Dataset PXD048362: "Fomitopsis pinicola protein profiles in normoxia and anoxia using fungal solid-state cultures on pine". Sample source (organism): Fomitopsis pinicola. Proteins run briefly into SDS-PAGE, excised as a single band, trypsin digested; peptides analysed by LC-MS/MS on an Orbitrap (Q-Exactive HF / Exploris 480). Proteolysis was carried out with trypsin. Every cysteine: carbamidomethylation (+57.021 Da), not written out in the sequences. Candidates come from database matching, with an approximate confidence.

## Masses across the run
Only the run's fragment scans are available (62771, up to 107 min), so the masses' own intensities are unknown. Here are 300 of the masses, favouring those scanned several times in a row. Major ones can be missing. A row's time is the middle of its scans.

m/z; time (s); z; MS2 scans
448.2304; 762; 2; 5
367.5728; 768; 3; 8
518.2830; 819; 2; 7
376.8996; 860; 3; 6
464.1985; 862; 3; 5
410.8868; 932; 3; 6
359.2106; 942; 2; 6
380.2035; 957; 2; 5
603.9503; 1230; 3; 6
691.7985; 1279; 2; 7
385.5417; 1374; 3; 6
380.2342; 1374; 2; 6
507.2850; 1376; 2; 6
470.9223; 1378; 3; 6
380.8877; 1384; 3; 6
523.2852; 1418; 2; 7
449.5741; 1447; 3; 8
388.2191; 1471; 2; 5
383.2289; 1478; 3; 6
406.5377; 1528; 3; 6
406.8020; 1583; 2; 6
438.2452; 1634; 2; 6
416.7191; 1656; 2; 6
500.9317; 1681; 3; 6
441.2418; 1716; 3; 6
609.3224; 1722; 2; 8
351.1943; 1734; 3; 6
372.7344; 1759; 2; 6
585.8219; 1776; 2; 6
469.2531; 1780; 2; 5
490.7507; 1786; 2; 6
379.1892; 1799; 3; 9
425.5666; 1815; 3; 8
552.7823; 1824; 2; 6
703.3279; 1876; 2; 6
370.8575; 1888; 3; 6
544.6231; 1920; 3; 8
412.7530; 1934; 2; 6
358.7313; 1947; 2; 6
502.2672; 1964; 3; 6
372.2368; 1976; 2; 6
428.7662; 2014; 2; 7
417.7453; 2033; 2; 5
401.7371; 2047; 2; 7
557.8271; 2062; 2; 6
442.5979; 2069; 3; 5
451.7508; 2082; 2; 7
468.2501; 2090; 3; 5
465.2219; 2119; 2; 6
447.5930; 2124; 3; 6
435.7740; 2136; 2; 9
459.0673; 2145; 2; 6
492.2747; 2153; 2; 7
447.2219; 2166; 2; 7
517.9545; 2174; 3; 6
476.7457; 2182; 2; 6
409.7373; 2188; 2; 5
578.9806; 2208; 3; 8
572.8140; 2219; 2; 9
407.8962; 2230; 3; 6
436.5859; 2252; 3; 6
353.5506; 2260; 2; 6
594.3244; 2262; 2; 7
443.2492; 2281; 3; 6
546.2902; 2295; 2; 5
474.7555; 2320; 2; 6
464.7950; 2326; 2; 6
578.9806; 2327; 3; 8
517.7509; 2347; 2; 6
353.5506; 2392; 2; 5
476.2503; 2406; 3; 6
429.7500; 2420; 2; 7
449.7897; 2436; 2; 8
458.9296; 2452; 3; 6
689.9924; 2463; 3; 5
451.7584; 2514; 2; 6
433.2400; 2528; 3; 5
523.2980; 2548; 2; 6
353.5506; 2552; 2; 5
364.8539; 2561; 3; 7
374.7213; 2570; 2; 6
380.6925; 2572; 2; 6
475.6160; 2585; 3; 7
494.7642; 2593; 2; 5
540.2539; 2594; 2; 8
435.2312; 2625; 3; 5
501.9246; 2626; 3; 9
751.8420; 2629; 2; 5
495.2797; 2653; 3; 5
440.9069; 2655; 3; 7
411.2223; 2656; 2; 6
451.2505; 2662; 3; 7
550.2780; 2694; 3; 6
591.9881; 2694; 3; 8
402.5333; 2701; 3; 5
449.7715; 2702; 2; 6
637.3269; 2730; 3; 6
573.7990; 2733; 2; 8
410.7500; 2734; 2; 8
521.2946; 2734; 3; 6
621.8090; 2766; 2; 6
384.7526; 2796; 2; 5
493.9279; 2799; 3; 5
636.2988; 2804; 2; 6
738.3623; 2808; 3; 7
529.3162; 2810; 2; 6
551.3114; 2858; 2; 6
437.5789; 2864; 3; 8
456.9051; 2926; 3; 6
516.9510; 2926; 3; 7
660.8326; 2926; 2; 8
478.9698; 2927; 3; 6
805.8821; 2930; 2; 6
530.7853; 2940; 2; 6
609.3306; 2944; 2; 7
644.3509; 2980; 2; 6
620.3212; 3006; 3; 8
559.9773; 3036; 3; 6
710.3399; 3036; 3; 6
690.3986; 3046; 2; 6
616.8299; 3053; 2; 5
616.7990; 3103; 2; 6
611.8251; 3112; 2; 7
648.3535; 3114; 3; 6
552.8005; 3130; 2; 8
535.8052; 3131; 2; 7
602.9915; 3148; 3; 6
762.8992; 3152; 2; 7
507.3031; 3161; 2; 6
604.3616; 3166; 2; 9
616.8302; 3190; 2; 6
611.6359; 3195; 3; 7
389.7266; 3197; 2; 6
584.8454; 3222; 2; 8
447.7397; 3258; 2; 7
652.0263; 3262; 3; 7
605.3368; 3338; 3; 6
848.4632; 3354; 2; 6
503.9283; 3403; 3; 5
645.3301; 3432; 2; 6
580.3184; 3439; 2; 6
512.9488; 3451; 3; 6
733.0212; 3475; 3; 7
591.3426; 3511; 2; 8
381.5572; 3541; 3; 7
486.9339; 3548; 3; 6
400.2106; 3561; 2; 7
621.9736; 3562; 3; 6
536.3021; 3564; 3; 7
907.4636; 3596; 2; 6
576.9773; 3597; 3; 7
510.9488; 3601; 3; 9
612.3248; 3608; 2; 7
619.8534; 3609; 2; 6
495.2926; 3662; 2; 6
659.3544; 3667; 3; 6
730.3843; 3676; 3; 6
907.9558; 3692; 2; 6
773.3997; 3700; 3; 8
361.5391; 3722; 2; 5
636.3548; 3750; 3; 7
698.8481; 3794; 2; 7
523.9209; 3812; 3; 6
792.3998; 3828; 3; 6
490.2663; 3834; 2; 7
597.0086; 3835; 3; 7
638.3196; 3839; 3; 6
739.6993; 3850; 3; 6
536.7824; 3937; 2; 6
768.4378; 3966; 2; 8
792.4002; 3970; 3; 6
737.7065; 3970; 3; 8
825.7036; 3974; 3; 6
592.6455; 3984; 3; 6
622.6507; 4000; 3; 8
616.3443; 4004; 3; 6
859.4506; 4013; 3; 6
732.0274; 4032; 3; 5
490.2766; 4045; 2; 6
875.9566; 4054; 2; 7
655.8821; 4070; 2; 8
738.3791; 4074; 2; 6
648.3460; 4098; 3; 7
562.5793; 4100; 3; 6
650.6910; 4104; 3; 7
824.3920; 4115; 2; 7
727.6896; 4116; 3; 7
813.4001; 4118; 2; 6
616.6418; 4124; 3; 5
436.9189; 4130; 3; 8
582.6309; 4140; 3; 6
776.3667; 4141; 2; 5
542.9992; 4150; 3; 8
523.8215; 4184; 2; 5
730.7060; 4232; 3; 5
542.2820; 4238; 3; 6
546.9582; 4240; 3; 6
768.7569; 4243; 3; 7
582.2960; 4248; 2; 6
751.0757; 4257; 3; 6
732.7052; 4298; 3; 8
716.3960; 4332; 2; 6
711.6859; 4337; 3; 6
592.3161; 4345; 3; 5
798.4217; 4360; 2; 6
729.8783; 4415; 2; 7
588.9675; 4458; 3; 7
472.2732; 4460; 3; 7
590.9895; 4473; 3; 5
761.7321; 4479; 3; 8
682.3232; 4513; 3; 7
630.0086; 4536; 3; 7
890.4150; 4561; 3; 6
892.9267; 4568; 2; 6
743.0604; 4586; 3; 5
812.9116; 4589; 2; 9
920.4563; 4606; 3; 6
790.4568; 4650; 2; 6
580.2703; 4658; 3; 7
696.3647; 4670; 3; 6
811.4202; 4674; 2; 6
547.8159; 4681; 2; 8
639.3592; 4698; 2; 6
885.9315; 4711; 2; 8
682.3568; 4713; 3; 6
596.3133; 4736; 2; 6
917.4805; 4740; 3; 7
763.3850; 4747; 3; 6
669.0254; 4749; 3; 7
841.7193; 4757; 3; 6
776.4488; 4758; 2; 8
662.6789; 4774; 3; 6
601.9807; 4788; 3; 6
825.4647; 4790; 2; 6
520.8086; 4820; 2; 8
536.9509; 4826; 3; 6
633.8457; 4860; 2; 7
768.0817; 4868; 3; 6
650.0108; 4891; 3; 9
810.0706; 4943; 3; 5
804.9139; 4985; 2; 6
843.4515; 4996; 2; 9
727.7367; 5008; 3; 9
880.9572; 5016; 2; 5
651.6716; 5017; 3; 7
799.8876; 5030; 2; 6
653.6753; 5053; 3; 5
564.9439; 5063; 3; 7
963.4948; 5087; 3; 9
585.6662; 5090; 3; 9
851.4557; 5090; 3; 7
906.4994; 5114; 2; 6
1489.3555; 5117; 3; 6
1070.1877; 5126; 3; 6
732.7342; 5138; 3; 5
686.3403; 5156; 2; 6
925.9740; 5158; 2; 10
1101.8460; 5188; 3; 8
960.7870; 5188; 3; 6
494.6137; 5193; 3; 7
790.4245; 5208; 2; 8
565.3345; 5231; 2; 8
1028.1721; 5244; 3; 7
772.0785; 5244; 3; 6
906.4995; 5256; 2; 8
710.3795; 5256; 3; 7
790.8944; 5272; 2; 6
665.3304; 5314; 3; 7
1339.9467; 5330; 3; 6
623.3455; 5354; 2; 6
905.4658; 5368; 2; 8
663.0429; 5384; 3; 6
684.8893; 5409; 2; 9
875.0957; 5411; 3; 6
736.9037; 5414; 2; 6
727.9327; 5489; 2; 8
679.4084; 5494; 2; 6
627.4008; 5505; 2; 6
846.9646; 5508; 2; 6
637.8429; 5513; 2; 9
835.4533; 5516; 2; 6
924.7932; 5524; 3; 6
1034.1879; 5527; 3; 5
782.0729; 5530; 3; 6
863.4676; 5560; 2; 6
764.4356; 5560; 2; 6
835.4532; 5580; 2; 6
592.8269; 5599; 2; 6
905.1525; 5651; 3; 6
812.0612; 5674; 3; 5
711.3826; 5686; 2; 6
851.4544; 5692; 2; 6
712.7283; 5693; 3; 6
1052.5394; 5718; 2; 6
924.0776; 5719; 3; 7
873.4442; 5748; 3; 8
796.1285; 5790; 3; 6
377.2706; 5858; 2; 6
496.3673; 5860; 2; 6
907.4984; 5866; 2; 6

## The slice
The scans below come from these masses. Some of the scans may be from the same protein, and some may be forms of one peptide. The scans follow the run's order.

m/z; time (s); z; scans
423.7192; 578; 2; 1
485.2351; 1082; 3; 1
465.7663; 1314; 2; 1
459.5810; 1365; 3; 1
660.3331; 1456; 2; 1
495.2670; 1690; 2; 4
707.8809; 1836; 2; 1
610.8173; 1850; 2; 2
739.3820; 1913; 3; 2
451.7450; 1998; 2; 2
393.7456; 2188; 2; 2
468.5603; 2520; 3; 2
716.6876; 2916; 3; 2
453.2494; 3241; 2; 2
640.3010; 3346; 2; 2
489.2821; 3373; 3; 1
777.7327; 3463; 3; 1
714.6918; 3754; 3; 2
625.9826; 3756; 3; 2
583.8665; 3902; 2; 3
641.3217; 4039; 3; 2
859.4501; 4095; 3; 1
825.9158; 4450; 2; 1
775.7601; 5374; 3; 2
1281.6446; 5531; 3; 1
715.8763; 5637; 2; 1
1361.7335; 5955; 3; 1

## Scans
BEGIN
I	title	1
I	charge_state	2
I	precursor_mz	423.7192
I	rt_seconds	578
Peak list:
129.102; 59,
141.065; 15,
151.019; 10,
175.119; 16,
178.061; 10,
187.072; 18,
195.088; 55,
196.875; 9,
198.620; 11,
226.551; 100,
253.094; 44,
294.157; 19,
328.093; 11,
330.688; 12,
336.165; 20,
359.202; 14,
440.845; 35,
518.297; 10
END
Labelled peaks: no ion series assigned
What it could be: no confident match

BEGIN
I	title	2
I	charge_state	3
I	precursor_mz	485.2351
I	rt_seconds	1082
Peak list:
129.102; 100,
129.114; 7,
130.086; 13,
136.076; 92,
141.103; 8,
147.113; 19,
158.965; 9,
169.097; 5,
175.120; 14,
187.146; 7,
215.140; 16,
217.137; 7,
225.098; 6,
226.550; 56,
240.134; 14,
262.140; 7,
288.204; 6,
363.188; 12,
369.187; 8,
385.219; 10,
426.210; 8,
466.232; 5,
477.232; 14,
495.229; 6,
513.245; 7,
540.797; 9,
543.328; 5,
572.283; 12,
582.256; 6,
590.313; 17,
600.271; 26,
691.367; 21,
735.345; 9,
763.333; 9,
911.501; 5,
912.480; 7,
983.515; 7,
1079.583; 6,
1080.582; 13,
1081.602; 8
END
Labelled peaks: y1+ 147.113, y2+ 262.140, y3+ 363.188, y4+ 477.232, y5+ 590.313, y6+ 691.367, b3+ 369.187, b4+ 426.210, b5+ 513.245, b6+ 600.271, b7+ 763.333, y1-H2O+ 129.102, y1-NH3+ 130.086, b5-H2O+ 495.229, b6-H2O+ 582.256, a1+ 129.114, a6+ 572.283, a7+ 735.345, int(TL-CO) 187.146, int(TL) 215.140, immonium Y 136.076
What it could be: {"RPDGSSYTLNTDK": "99%"}

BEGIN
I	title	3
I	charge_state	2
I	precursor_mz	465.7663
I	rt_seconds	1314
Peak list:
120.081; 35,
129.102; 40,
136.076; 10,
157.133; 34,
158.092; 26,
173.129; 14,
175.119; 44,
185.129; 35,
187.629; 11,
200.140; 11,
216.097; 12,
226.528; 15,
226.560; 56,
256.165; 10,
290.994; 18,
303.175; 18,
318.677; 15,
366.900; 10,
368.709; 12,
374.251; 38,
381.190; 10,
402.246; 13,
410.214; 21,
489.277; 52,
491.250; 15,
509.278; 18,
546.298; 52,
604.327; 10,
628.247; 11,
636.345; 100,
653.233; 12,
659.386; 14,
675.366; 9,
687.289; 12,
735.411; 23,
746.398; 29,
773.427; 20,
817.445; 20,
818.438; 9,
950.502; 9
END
Labelled peaks: y5+ 491.250, y6+ 604.327, y7+ 675.366, y8+ 746.398, y9+ 817.445, b2+ 185.129, b3+ 256.165, y1-H2O+ 129.102, y2-H2O+ 200.140, a2+ 157.133
What it could be: {"IAAALGDTAK": "99%"}
Another precursor seems to contribute: KSGHVINLGSVAGR/3 at m/z 465.60, with y1+ 175.119, y3+ 303.175, y4+ 402.246, b4+ 410.214, y5+ 489.277, y6+ 546.298, y7+ 659.386, y8+ 773.427

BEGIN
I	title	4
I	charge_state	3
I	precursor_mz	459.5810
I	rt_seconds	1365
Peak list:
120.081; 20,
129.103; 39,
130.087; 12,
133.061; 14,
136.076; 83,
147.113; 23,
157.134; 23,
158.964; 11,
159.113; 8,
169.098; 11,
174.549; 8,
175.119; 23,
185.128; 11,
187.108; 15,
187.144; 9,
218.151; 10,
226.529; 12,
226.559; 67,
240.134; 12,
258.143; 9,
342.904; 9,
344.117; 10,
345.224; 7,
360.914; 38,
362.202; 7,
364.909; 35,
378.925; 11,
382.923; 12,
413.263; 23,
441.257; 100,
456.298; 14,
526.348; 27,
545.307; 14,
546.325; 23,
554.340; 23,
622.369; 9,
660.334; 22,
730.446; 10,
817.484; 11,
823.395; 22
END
Labelled peaks: y1+ 147.113, y2+ 218.151, y3++ 159.113, y5+ 545.307, y6+ 660.334, y7+ 823.395, b4+ 441.257, b5+ 554.340, y1-H2O+ 129.103, y1-NH3+ 130.087, a4+ 413.263, a5+ 526.348, immonium Y 136.076
What it could be: {"RLNGIYDNNVAK": "99%"}
Another precursor seems to contribute: VSAILASQK/2 at m/z 458.78, with b2+ 187.108, b3+ 258.143, y3+ 362.202, y5+ 546.325, y7+ 730.446, y8+ 817.484

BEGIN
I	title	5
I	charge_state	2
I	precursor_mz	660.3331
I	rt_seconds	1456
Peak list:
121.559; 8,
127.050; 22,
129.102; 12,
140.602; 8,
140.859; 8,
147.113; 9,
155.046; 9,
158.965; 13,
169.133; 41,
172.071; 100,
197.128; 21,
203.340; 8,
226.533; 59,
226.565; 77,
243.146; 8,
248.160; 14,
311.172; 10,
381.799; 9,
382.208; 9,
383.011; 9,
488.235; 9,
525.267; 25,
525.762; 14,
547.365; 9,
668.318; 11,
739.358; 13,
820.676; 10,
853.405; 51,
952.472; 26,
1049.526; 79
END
Labelled peaks: y1+ 147.113, y2+ 248.160, y5+ 668.318, y6+ 739.358, y7+ 853.405, y8+ 952.472, y9+ 1049.526, y9++ 525.267, b2+ 172.071, y1-H2O+ 129.102, y4-NH3+ 488.235, b2-NH3+ 155.046, a3+ 243.146, int(VP-CO) 169.133, int(VP) 197.128, int(NVP) 311.172, int(PVNA) 382.208
What it could be: {"GNVPVNAYQETK": "99%"}

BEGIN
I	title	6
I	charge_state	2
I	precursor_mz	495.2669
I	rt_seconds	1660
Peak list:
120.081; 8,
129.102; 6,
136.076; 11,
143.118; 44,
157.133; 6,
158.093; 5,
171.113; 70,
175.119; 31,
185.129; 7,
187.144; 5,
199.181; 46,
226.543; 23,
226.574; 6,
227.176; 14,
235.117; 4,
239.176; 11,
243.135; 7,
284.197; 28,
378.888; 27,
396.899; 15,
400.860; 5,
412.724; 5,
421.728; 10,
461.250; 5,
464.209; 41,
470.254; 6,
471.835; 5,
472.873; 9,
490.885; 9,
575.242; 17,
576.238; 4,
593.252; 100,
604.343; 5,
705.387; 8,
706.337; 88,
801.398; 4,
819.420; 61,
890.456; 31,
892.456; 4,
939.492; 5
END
Labelled peaks: y1+ 175.119, y4+ 464.209, y5+ 593.252, y6+ 706.337, y7+ 819.420, y8+ 890.456, b2+ 171.113, b3+ 284.197, y1-NH3+ 158.093, y5-H2O+ 575.242, a2+ 143.118, int(AL-CO) 157.133, int(AL) 185.129, int(LI-CO) 199.181, int(LI) 227.176, int(IE) 243.135
What it could be: {"VALIESSDR": "99%"}

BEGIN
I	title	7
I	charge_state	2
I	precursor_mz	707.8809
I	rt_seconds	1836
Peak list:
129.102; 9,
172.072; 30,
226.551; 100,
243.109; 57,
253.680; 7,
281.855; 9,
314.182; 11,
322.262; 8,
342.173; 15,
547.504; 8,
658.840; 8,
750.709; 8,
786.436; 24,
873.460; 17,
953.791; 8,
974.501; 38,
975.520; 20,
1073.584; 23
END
Labelled peaks: y7+ 786.436, y8+ 873.460, y9+ 974.501, y10+ 1073.584, b2+ 172.072, b3+ 243.109, b4+ 342.173, y1-H2O+ 129.102, a4+ 314.182
What it could be: {"GNAVVTSPNTVEVK": "90%"}

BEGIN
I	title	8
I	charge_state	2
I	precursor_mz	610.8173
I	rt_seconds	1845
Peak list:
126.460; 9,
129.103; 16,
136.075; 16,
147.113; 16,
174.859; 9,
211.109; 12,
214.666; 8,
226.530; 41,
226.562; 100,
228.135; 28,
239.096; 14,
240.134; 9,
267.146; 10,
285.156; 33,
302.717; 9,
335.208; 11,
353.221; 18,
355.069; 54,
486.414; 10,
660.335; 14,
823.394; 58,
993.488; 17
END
Relative to scan 4, this peptide measures about 156.10 Da lighter. Recurring here: scan 4's y1+, y6+ and y7+. Moved by the same mass: scan 4's b4+ to 285.156 (b3+ here).
Labelled peaks: y1+ 147.113, y6+ 660.335, y7+ 823.394, y9+ 993.488, b2+ 228.135, b3+ 285.156, y1-H2O+ 129.103, b2-NH3+ 211.109, b3-H2O+ 267.146, immonium Y 136.075
What it could be: {"LNGIYDNNVAK": "99%"}

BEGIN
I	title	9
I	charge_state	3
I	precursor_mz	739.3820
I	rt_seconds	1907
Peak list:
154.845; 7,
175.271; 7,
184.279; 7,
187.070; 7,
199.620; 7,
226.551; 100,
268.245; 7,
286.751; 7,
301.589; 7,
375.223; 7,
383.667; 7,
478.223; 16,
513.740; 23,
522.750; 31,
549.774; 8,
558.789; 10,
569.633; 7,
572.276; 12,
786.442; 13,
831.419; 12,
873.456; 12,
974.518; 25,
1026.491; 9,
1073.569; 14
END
Compared with scan 7, this peptide measures about 801.38 Da heavier. Shared peaks include that scan's y7+, y8+, y9+ and y10+.
Labelled peaks: y3+ 375.223, y7+ 786.442, y8+ 873.456, y9+ 974.518, y10+ 1073.569, b2+ 187.070, b10++ 522.750, b11++ 572.276, b9-H2O++ 478.223, b10-H2O+ 1026.491, b10-H2O++ 513.740
What it could be: {"EGVELHHGNAVVTSPNTVEVK": "90%"}

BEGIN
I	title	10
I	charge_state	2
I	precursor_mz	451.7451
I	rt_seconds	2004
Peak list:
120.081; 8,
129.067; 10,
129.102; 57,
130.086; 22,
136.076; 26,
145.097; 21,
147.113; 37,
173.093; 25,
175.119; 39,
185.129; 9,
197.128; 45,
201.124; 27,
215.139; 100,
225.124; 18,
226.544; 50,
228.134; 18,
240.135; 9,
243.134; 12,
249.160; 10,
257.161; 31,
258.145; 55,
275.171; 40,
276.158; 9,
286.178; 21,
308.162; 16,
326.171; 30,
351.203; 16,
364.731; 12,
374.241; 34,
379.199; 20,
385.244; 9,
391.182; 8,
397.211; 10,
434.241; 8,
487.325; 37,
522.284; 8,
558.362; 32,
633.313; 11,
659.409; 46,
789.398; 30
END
Labelled peaks: y1+ 147.113, y2+ 276.158, y3+ 391.182, y5+ 633.313, y7+ 789.398, y1-H2O+ 129.102, y1-NH3+ 130.086, y2-H2O+ 258.145
What it could be: {"IGVELDEK": "99%"}

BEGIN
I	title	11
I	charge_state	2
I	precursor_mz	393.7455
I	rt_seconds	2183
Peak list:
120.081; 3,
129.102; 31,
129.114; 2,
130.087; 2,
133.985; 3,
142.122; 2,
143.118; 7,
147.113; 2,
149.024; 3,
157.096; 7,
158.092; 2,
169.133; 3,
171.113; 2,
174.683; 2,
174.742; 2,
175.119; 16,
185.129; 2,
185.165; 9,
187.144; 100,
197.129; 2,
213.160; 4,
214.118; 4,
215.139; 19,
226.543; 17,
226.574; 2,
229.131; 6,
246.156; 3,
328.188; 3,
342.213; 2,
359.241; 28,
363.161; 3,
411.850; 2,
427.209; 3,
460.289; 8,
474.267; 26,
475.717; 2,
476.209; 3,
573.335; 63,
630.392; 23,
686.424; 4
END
Labelled peaks: no ion series assigned
What it could be: unknown

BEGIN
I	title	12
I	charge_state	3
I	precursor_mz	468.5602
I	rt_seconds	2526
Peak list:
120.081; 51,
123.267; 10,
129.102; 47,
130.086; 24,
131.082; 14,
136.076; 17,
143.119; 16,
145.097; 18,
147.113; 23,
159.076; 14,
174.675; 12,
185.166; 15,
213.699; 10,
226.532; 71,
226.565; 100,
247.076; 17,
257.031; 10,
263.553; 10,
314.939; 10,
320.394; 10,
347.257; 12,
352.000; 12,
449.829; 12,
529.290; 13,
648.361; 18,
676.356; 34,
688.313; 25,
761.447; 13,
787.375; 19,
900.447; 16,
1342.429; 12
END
Labelled peaks: y1+ 147.113, y6+ 688.313, y7+ 787.375, b2+ 159.076, y1-H2O+ 129.102, y1-NH3+ 130.086, a2+ 131.082
What it could be: {"ASDMVLVDMHTGK": "90%"}

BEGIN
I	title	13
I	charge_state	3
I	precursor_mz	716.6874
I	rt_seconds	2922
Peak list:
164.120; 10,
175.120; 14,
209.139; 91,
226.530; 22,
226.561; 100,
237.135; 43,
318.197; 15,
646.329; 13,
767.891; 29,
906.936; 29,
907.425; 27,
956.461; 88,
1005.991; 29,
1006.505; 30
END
Labelled peaks: y1+ 175.120, y5+ 646.329, y14++ 767.891, y16++ 906.936, y17++ 956.461, y18++ 1005.991, b2+ 237.135, b3-H2O+ 318.197, a2+ 209.139
What it could be: {"HVVYDNYGGLVLGDEEGRR": "90%"}

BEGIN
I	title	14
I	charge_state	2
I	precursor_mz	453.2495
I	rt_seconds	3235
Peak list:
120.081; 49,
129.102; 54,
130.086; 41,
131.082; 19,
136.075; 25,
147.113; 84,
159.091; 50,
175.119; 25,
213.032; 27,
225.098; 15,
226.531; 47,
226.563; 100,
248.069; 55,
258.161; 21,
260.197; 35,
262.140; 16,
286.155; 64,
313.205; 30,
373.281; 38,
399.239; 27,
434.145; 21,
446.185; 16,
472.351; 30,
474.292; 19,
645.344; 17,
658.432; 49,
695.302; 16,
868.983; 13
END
Labelled peaks: y1+ 147.113, y2+ 260.197, y3+ 373.281, y4+ 472.351, y5+ 658.432, b2+ 248.069, b3+ 434.145, y1-H2O+ 129.102, y1-NH3+ 130.086, int(WV-CO) 258.161, int(WV) 286.155, int(WVI) 399.239, int(CWV) 446.185, immonium W 159.091
What it could be: {"SCWVIIK": "99%"}

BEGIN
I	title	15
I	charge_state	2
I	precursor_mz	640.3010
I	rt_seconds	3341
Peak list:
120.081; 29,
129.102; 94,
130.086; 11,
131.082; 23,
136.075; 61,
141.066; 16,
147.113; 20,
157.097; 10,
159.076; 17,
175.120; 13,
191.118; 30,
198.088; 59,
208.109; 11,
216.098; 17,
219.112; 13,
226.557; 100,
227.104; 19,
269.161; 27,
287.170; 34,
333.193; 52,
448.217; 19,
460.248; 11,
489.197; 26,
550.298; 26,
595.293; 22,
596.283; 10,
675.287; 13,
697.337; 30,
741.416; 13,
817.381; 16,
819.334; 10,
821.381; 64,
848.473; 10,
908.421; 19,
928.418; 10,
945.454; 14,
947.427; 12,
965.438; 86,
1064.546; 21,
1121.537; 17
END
Labelled peaks: y1+ 147.113, y2+ 333.193, y3+ 448.217, y4+ 595.293, y6+ 821.381, y7+ 908.421, y8+ 965.438, y10+ 1121.537, b2+ 159.076, b3+ 216.098, b10+ 947.427, y1-H2O+ 129.102, y1-NH3+ 130.086, b2-H2O+ 141.066, b3-H2O+ 198.088, a2+ 131.082, int(GV) 157.097, int(PE) 227.104, int(PEFD) 489.197, immonium F 120.081
What it could be: {"GTGVGSPEFDWK": "99%"}

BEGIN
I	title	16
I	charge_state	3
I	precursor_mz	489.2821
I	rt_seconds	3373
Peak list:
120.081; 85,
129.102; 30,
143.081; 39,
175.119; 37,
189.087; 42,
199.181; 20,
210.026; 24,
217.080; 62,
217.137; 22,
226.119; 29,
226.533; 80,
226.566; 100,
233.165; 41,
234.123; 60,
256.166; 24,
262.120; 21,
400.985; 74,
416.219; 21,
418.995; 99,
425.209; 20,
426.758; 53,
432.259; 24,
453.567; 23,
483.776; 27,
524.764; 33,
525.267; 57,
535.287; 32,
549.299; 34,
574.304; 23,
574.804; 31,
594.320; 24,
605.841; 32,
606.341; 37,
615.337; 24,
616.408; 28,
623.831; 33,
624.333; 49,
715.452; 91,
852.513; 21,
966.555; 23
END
Labelled peaks: y1+ 175.119, y4+ 432.259, y7+ 715.452, y8+ 852.513, y8++ 426.758, y9+ 966.555, y9++ 483.776, y10++ 549.299, y11++ 605.841, b2+ 143.081, b3+ 256.166, y11++ 13C 606.341
What it could be: {"AAILMNHGLLTVGR": "99%"}

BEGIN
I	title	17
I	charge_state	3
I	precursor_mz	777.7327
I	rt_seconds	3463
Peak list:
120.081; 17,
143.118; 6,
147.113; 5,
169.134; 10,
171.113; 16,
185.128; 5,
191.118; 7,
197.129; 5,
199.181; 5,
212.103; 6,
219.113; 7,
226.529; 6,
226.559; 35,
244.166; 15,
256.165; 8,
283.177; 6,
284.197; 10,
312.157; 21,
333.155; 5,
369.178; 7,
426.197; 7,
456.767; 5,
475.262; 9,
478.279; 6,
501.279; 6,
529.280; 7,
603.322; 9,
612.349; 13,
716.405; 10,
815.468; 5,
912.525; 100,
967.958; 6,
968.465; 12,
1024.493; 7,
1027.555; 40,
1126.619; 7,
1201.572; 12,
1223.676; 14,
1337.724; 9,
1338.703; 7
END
Labelled peaks: y1+ 147.113, y2+ 244.166, y18++ 967.958, y19++ 1024.493, b2+ 171.113, b3+ 284.197, a2+ 143.118, y18++ 13C 968.465
What it could be: {"VALIESSDRLGGTCVNVGCVPK": "60%"}
Another precursor seems to contribute: FAGGPVDPVLQSAAAR/2 at m/z 778.42, with b2+ 219.113, b4+ 333.155, y5+ 475.262, b6+ 529.280, y6+ 603.322, y7+ 716.405, y8+ 815.468, y9+ 912.525, y10+ 1027.555, y11+ 1126.619, y12+ 1223.676, y14+ 1337.724

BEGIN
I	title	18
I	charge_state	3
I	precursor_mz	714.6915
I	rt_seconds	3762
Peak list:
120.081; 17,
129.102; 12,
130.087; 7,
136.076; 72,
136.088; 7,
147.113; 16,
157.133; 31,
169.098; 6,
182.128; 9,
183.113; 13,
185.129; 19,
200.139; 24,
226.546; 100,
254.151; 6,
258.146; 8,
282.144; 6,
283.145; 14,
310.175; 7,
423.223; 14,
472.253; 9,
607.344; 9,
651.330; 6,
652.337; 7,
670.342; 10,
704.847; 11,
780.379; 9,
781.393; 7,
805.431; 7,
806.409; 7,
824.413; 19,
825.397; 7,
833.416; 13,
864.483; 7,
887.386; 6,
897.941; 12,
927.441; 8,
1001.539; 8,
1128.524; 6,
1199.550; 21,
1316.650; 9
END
Labelled peaks: y1+ 147.113, y2+ 310.175, y5+ 607.344, y7+ 864.483, y8+ 1001.539, y11+ 1316.650, y14++ 824.413, y15++ 897.941, b2+ 185.129, y1-H2O+ 129.102, y1-NH3+ 130.087, a2+ 157.133, immonium F 120.081, immonium Y 136.076
What it could be: {"ALYFSMIDEAHKEPSLYK": "99%"}
Another precursor seems to contribute: QVASNFEEVFEK/2 at m/z 713.85, with y3+ 423.223, y6+ 780.379, y7+ 927.441, y9+ 1128.524

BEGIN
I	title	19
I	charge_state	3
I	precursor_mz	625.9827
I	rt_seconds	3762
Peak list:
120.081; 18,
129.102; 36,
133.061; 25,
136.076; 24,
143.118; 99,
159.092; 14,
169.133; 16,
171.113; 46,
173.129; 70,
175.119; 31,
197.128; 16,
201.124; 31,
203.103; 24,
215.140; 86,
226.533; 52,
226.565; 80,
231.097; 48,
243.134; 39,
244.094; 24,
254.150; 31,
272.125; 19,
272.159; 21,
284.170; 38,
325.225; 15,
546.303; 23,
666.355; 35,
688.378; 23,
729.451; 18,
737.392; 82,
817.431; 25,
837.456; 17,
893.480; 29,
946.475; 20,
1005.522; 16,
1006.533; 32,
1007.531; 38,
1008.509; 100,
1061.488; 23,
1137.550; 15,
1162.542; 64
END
Labelled peaks: y2+ 284.170, y4+ 546.303, y6+ 688.378, y7+ 817.431, y8+ 946.475, y9+ 1061.488, y10+ 1162.542, b2+ 171.113, b3+ 272.159, y1-H2O+ 129.102, b3-H2O+ 254.150, a2+ 143.118, int(EAA) 272.125, immonium Y 136.076
What it could be: {"GLTVTEITDEEAAYVHK": "99%"}

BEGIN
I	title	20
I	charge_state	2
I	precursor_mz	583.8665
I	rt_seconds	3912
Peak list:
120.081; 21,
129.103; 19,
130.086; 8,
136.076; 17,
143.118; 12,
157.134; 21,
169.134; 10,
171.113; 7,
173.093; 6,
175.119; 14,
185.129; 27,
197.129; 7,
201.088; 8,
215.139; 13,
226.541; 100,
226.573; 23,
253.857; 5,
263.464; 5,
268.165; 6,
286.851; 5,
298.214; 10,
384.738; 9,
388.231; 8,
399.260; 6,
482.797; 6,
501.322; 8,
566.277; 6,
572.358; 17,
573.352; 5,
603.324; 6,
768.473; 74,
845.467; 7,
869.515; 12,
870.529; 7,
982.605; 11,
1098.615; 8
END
Labelled peaks: y1+ 175.119, y4+ 388.231, y5+ 501.322, y6+ 572.358, y8+ 768.473, y8++ 384.738, y9+ 869.515, y10+ 982.605, b2+ 185.129, b3+ 298.214, b4+ 399.260, y10-H2O++ 482.797, a2+ 157.134, int(VA-CO) 143.118, int(PV-CO) 169.134, int(VA) 171.113, int(PV) 197.129, int(LT) 215.139, int(PVA) 268.165
What it could be: {"ALLTPVAIAAAR": "99%"}

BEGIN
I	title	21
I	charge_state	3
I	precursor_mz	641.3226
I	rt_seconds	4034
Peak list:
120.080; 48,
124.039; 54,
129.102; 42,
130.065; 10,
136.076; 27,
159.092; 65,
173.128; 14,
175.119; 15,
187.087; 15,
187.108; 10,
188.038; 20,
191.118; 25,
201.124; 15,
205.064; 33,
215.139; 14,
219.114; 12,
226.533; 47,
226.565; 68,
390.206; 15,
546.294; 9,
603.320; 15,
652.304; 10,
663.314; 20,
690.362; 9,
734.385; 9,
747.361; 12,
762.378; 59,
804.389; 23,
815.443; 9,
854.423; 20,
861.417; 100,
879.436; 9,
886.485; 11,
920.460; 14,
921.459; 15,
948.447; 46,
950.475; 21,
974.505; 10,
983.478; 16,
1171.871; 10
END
Labelled peaks: y1+ 175.119, y4+ 390.206, y6+ 546.294, y7+ 603.320, y8+ 690.362, y9+ 747.361, y10+ 804.389, y11+ 861.417, y12+ 974.505, b5+ 663.314, b6+ 762.378, b7+ 948.447, a6+ 734.385, a7+ 920.460, immonium Y 136.076, immonium W 159.092, a7+ 13C 921.459
What it could be: {"DRYDIVWIGGGSGGVAGSR": "99%"}

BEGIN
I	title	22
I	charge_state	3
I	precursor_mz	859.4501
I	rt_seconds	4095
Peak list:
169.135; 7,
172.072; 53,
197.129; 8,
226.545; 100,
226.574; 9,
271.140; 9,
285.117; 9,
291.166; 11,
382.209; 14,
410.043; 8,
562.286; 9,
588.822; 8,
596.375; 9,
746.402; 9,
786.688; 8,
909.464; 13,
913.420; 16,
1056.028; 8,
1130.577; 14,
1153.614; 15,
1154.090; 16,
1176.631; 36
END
Labelled peaks: y3+ 291.166, y6+ 562.286, y8+ 746.402, y9+ 909.464, y12+ 1176.631, y12++ 588.822, y22++ 1153.614, b2+ 172.072, b3+ 271.140, int(VP-CO) 169.135, int(VP) 197.129, int(PVNA) 382.209
What it could be: {"GNVPVNAYQETKVPGIYALGDVSGK": "90%"}

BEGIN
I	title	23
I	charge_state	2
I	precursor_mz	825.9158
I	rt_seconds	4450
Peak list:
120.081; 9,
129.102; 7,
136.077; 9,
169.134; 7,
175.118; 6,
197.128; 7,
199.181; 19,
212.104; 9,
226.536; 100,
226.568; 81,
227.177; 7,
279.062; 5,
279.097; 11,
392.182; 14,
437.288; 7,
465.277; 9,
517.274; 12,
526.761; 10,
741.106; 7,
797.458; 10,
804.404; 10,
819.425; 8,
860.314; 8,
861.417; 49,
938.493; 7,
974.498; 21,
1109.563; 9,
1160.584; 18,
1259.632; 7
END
Compared with scan 21, this peptide measures about 271.13 Da lighter. The peaks in common include scan 21's y1+, y10+, y11+ and y12+. Moved by the same mass: that scan's b5+ to 392.182 (b3+ here).
Labelled peaks: y1+ 175.118, y10+ 804.404, y11+ 861.417, y12+ 974.498, y13+ 1160.584, y14+ 1259.632, b2+ 279.097, b3+ 392.182, immonium Y 136.077
What it could be: {"YDIVWIGGGSGGVAGSR": "90%"}

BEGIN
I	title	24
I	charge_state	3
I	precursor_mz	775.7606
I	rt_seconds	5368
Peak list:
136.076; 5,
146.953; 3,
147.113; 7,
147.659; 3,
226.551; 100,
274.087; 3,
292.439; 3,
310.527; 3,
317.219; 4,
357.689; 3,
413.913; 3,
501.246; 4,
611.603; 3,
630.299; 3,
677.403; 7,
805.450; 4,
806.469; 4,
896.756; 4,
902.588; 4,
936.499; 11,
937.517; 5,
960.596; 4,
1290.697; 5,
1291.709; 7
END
Labelled peaks: y1+ 147.113, y3+ 317.219, y7+ 677.403, y8+ 805.450, y9+ 936.499, b9+ 902.588, b13+ 1290.697, b13+ 13C 1291.709
What it could be: {"VVGIHIIGLGSDEVMQGFGVAVK": "90%"}

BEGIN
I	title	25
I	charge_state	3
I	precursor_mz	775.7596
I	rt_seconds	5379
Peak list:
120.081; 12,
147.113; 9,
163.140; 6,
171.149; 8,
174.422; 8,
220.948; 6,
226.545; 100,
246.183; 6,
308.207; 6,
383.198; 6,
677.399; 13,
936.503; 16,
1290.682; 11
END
The same precursor as scan 24 and at about the same time. The peaks in common include that scan's y1+, y7+ and y9+.
Labelled peaks: y1+ 147.113, y2+ 246.183, y7+ 677.399, y9+ 936.503, a2+ 171.149, immonium F 120.081
What it could be: {"VVGIHIIGLGSDEVMQGFGVAVK": "60%"}

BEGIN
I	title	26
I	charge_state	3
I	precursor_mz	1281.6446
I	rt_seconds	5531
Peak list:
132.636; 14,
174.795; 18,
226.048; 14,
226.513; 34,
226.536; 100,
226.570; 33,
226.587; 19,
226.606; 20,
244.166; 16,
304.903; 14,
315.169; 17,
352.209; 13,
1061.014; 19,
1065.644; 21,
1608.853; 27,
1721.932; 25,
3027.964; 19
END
Labelled peaks: y2+ 244.166, y20++ 1061.014, b11+ 1065.644, b16+ 1608.853, b17+ 1721.932, int(INS) 315.169
What it could be: {"IVVATGGRPTIPSDDEIPGASLGINSDGFFDLEEQPK with an M+1 precursor": "60%"}

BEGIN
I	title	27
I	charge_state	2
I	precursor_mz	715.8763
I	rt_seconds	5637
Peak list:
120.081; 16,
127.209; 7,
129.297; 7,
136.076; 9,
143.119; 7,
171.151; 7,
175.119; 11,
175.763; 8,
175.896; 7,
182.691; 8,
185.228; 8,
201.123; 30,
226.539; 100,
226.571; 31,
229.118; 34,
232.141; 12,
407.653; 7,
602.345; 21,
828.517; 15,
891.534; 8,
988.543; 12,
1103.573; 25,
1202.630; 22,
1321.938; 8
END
Labelled peaks: y1+ 175.119, y2+ 232.141, y5+ 602.345, y7+ 828.517, y8+ 988.543, y9+ 1103.573, y10+ 1202.630, b2+ 229.118, a2+ 201.123
What it could be: {"VEVDCLLWAIGR": "99%"}

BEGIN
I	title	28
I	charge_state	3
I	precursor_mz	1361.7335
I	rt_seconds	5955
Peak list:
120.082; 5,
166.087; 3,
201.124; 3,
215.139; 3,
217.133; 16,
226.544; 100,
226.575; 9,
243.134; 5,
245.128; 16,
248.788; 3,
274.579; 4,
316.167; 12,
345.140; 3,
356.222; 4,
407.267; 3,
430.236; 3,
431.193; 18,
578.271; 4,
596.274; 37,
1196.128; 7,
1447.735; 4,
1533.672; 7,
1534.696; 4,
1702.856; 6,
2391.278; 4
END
Labelled peaks: no ion series assigned
What it could be: no confident match

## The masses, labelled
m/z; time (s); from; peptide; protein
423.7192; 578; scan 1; unknown; -
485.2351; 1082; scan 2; RPDGSSYTLNTDK; Glutathione reductase (S8E5B9)
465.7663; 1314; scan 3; IAAALGDTAK; Class II aldolase/adducin N-terminal domain-containing protein (S8FCY2)
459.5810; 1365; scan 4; RLNGIYDNNVAK; Glutathione reductase (S8E5B9)
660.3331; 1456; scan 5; GNVPVNAYQETK; Glutathione reductase (S8E5B9)
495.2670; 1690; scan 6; VALIESSDR; Glutathione reductase (S8E5B9)
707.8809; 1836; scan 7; GNAVVTSPNTVEVK; Glutathione reductase (S8E5B9)
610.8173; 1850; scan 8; LNGIYDNNVAK; Glutathione reductase (S8E5B9)
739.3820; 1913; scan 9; EGVELHHGNAVVTSPNTVEVK; Glutathione reductase (S8E5B9)
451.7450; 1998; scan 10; IGVELDEK; Glutathione reductase (S8E5B9)
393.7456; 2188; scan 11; unknown; -
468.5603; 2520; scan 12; ASDMVLVDMHTGK; Class II aldolase/adducin N-terminal domain-containing protein (S8FCY2)
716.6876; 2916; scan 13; HVVYDNYGGLVLGDEEGRR; Class II aldolase/adducin N-terminal domain-containing protein (S8FCY2)
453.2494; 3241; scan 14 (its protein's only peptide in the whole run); SCWVIIK; Uncharacterized protein (A0A165UDH0) (rests on one peptide)
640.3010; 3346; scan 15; GTGVGSPEFDWK; Glutathione reductase (S8E5B9)
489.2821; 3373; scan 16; AAILMNHGLLTVGR; Class II aldolase/adducin N-terminal domain-containing protein (S8FCY2)
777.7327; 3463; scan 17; VALIESSDRLGGTCVNVGCVPK (uncertain); Glutathione reductase (S8E5B9), if the peptide is right
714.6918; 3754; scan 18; ALYFSMIDEAHKEPSLYK; Glutathione reductase (S8E5B9)
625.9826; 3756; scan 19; GLTVTEITDEEAAYVHK; Class II aldolase/adducin N-terminal domain-containing protein (S8FCY2)
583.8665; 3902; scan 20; ALLTPVAIAAAR; Glutathione reductase (S8E5B9)
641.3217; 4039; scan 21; DRYDIVWIGGGSGGVAGSR; Glutathione reductase (S8E5B9)
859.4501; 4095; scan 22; GNVPVNAYQETKVPGIYALGDVSGK; Glutathione reductase (S8E5B9)
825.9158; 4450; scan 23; YDIVWIGGGSGGVAGSR; Glutathione reductase (S8E5B9)
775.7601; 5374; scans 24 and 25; VVGIHIIGLGSDEVMQGFGVAVK; Glutathione reductase (S8E5B9)
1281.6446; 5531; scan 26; IVVATGGRPTIPSDDEIPGASLGINSDGFFDLEEQPK with an M+1 precursor (uncertain); Glutathione reductase (S8E5B9), if the peptide is right
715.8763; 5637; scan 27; VEVDCLLWAIGR; Glutathione reductase (S8E5B9)
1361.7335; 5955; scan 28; unknown; -

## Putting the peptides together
- Scans 2, 4, 5, 6, 7, 8, 9, 10, 15, 18, 20, 21, 22, 23, 24 and 27: 16 peptides of Glutathione reductase (FOMPIDRAFT_1037476, S8E5B9, Fomitopsis schrenkii). These scans cover residues 10-28, 37-45, 81-92, 104-149, 270-281, 293-337, 397-414 and 424-446 of its 472 residues. Scans 17, 25 and 26 may belong here too.
- Scans 3, 12, 13, 16 and 19: 5 peptides of Class II aldolase/adducin N-terminal domain-containing protein (FOMPIDRAFT_128521, S8FCY2, Fomitopsis schrenkii). These scans cover residues 106-118, 181-223 and 252-268 of its 301 residues.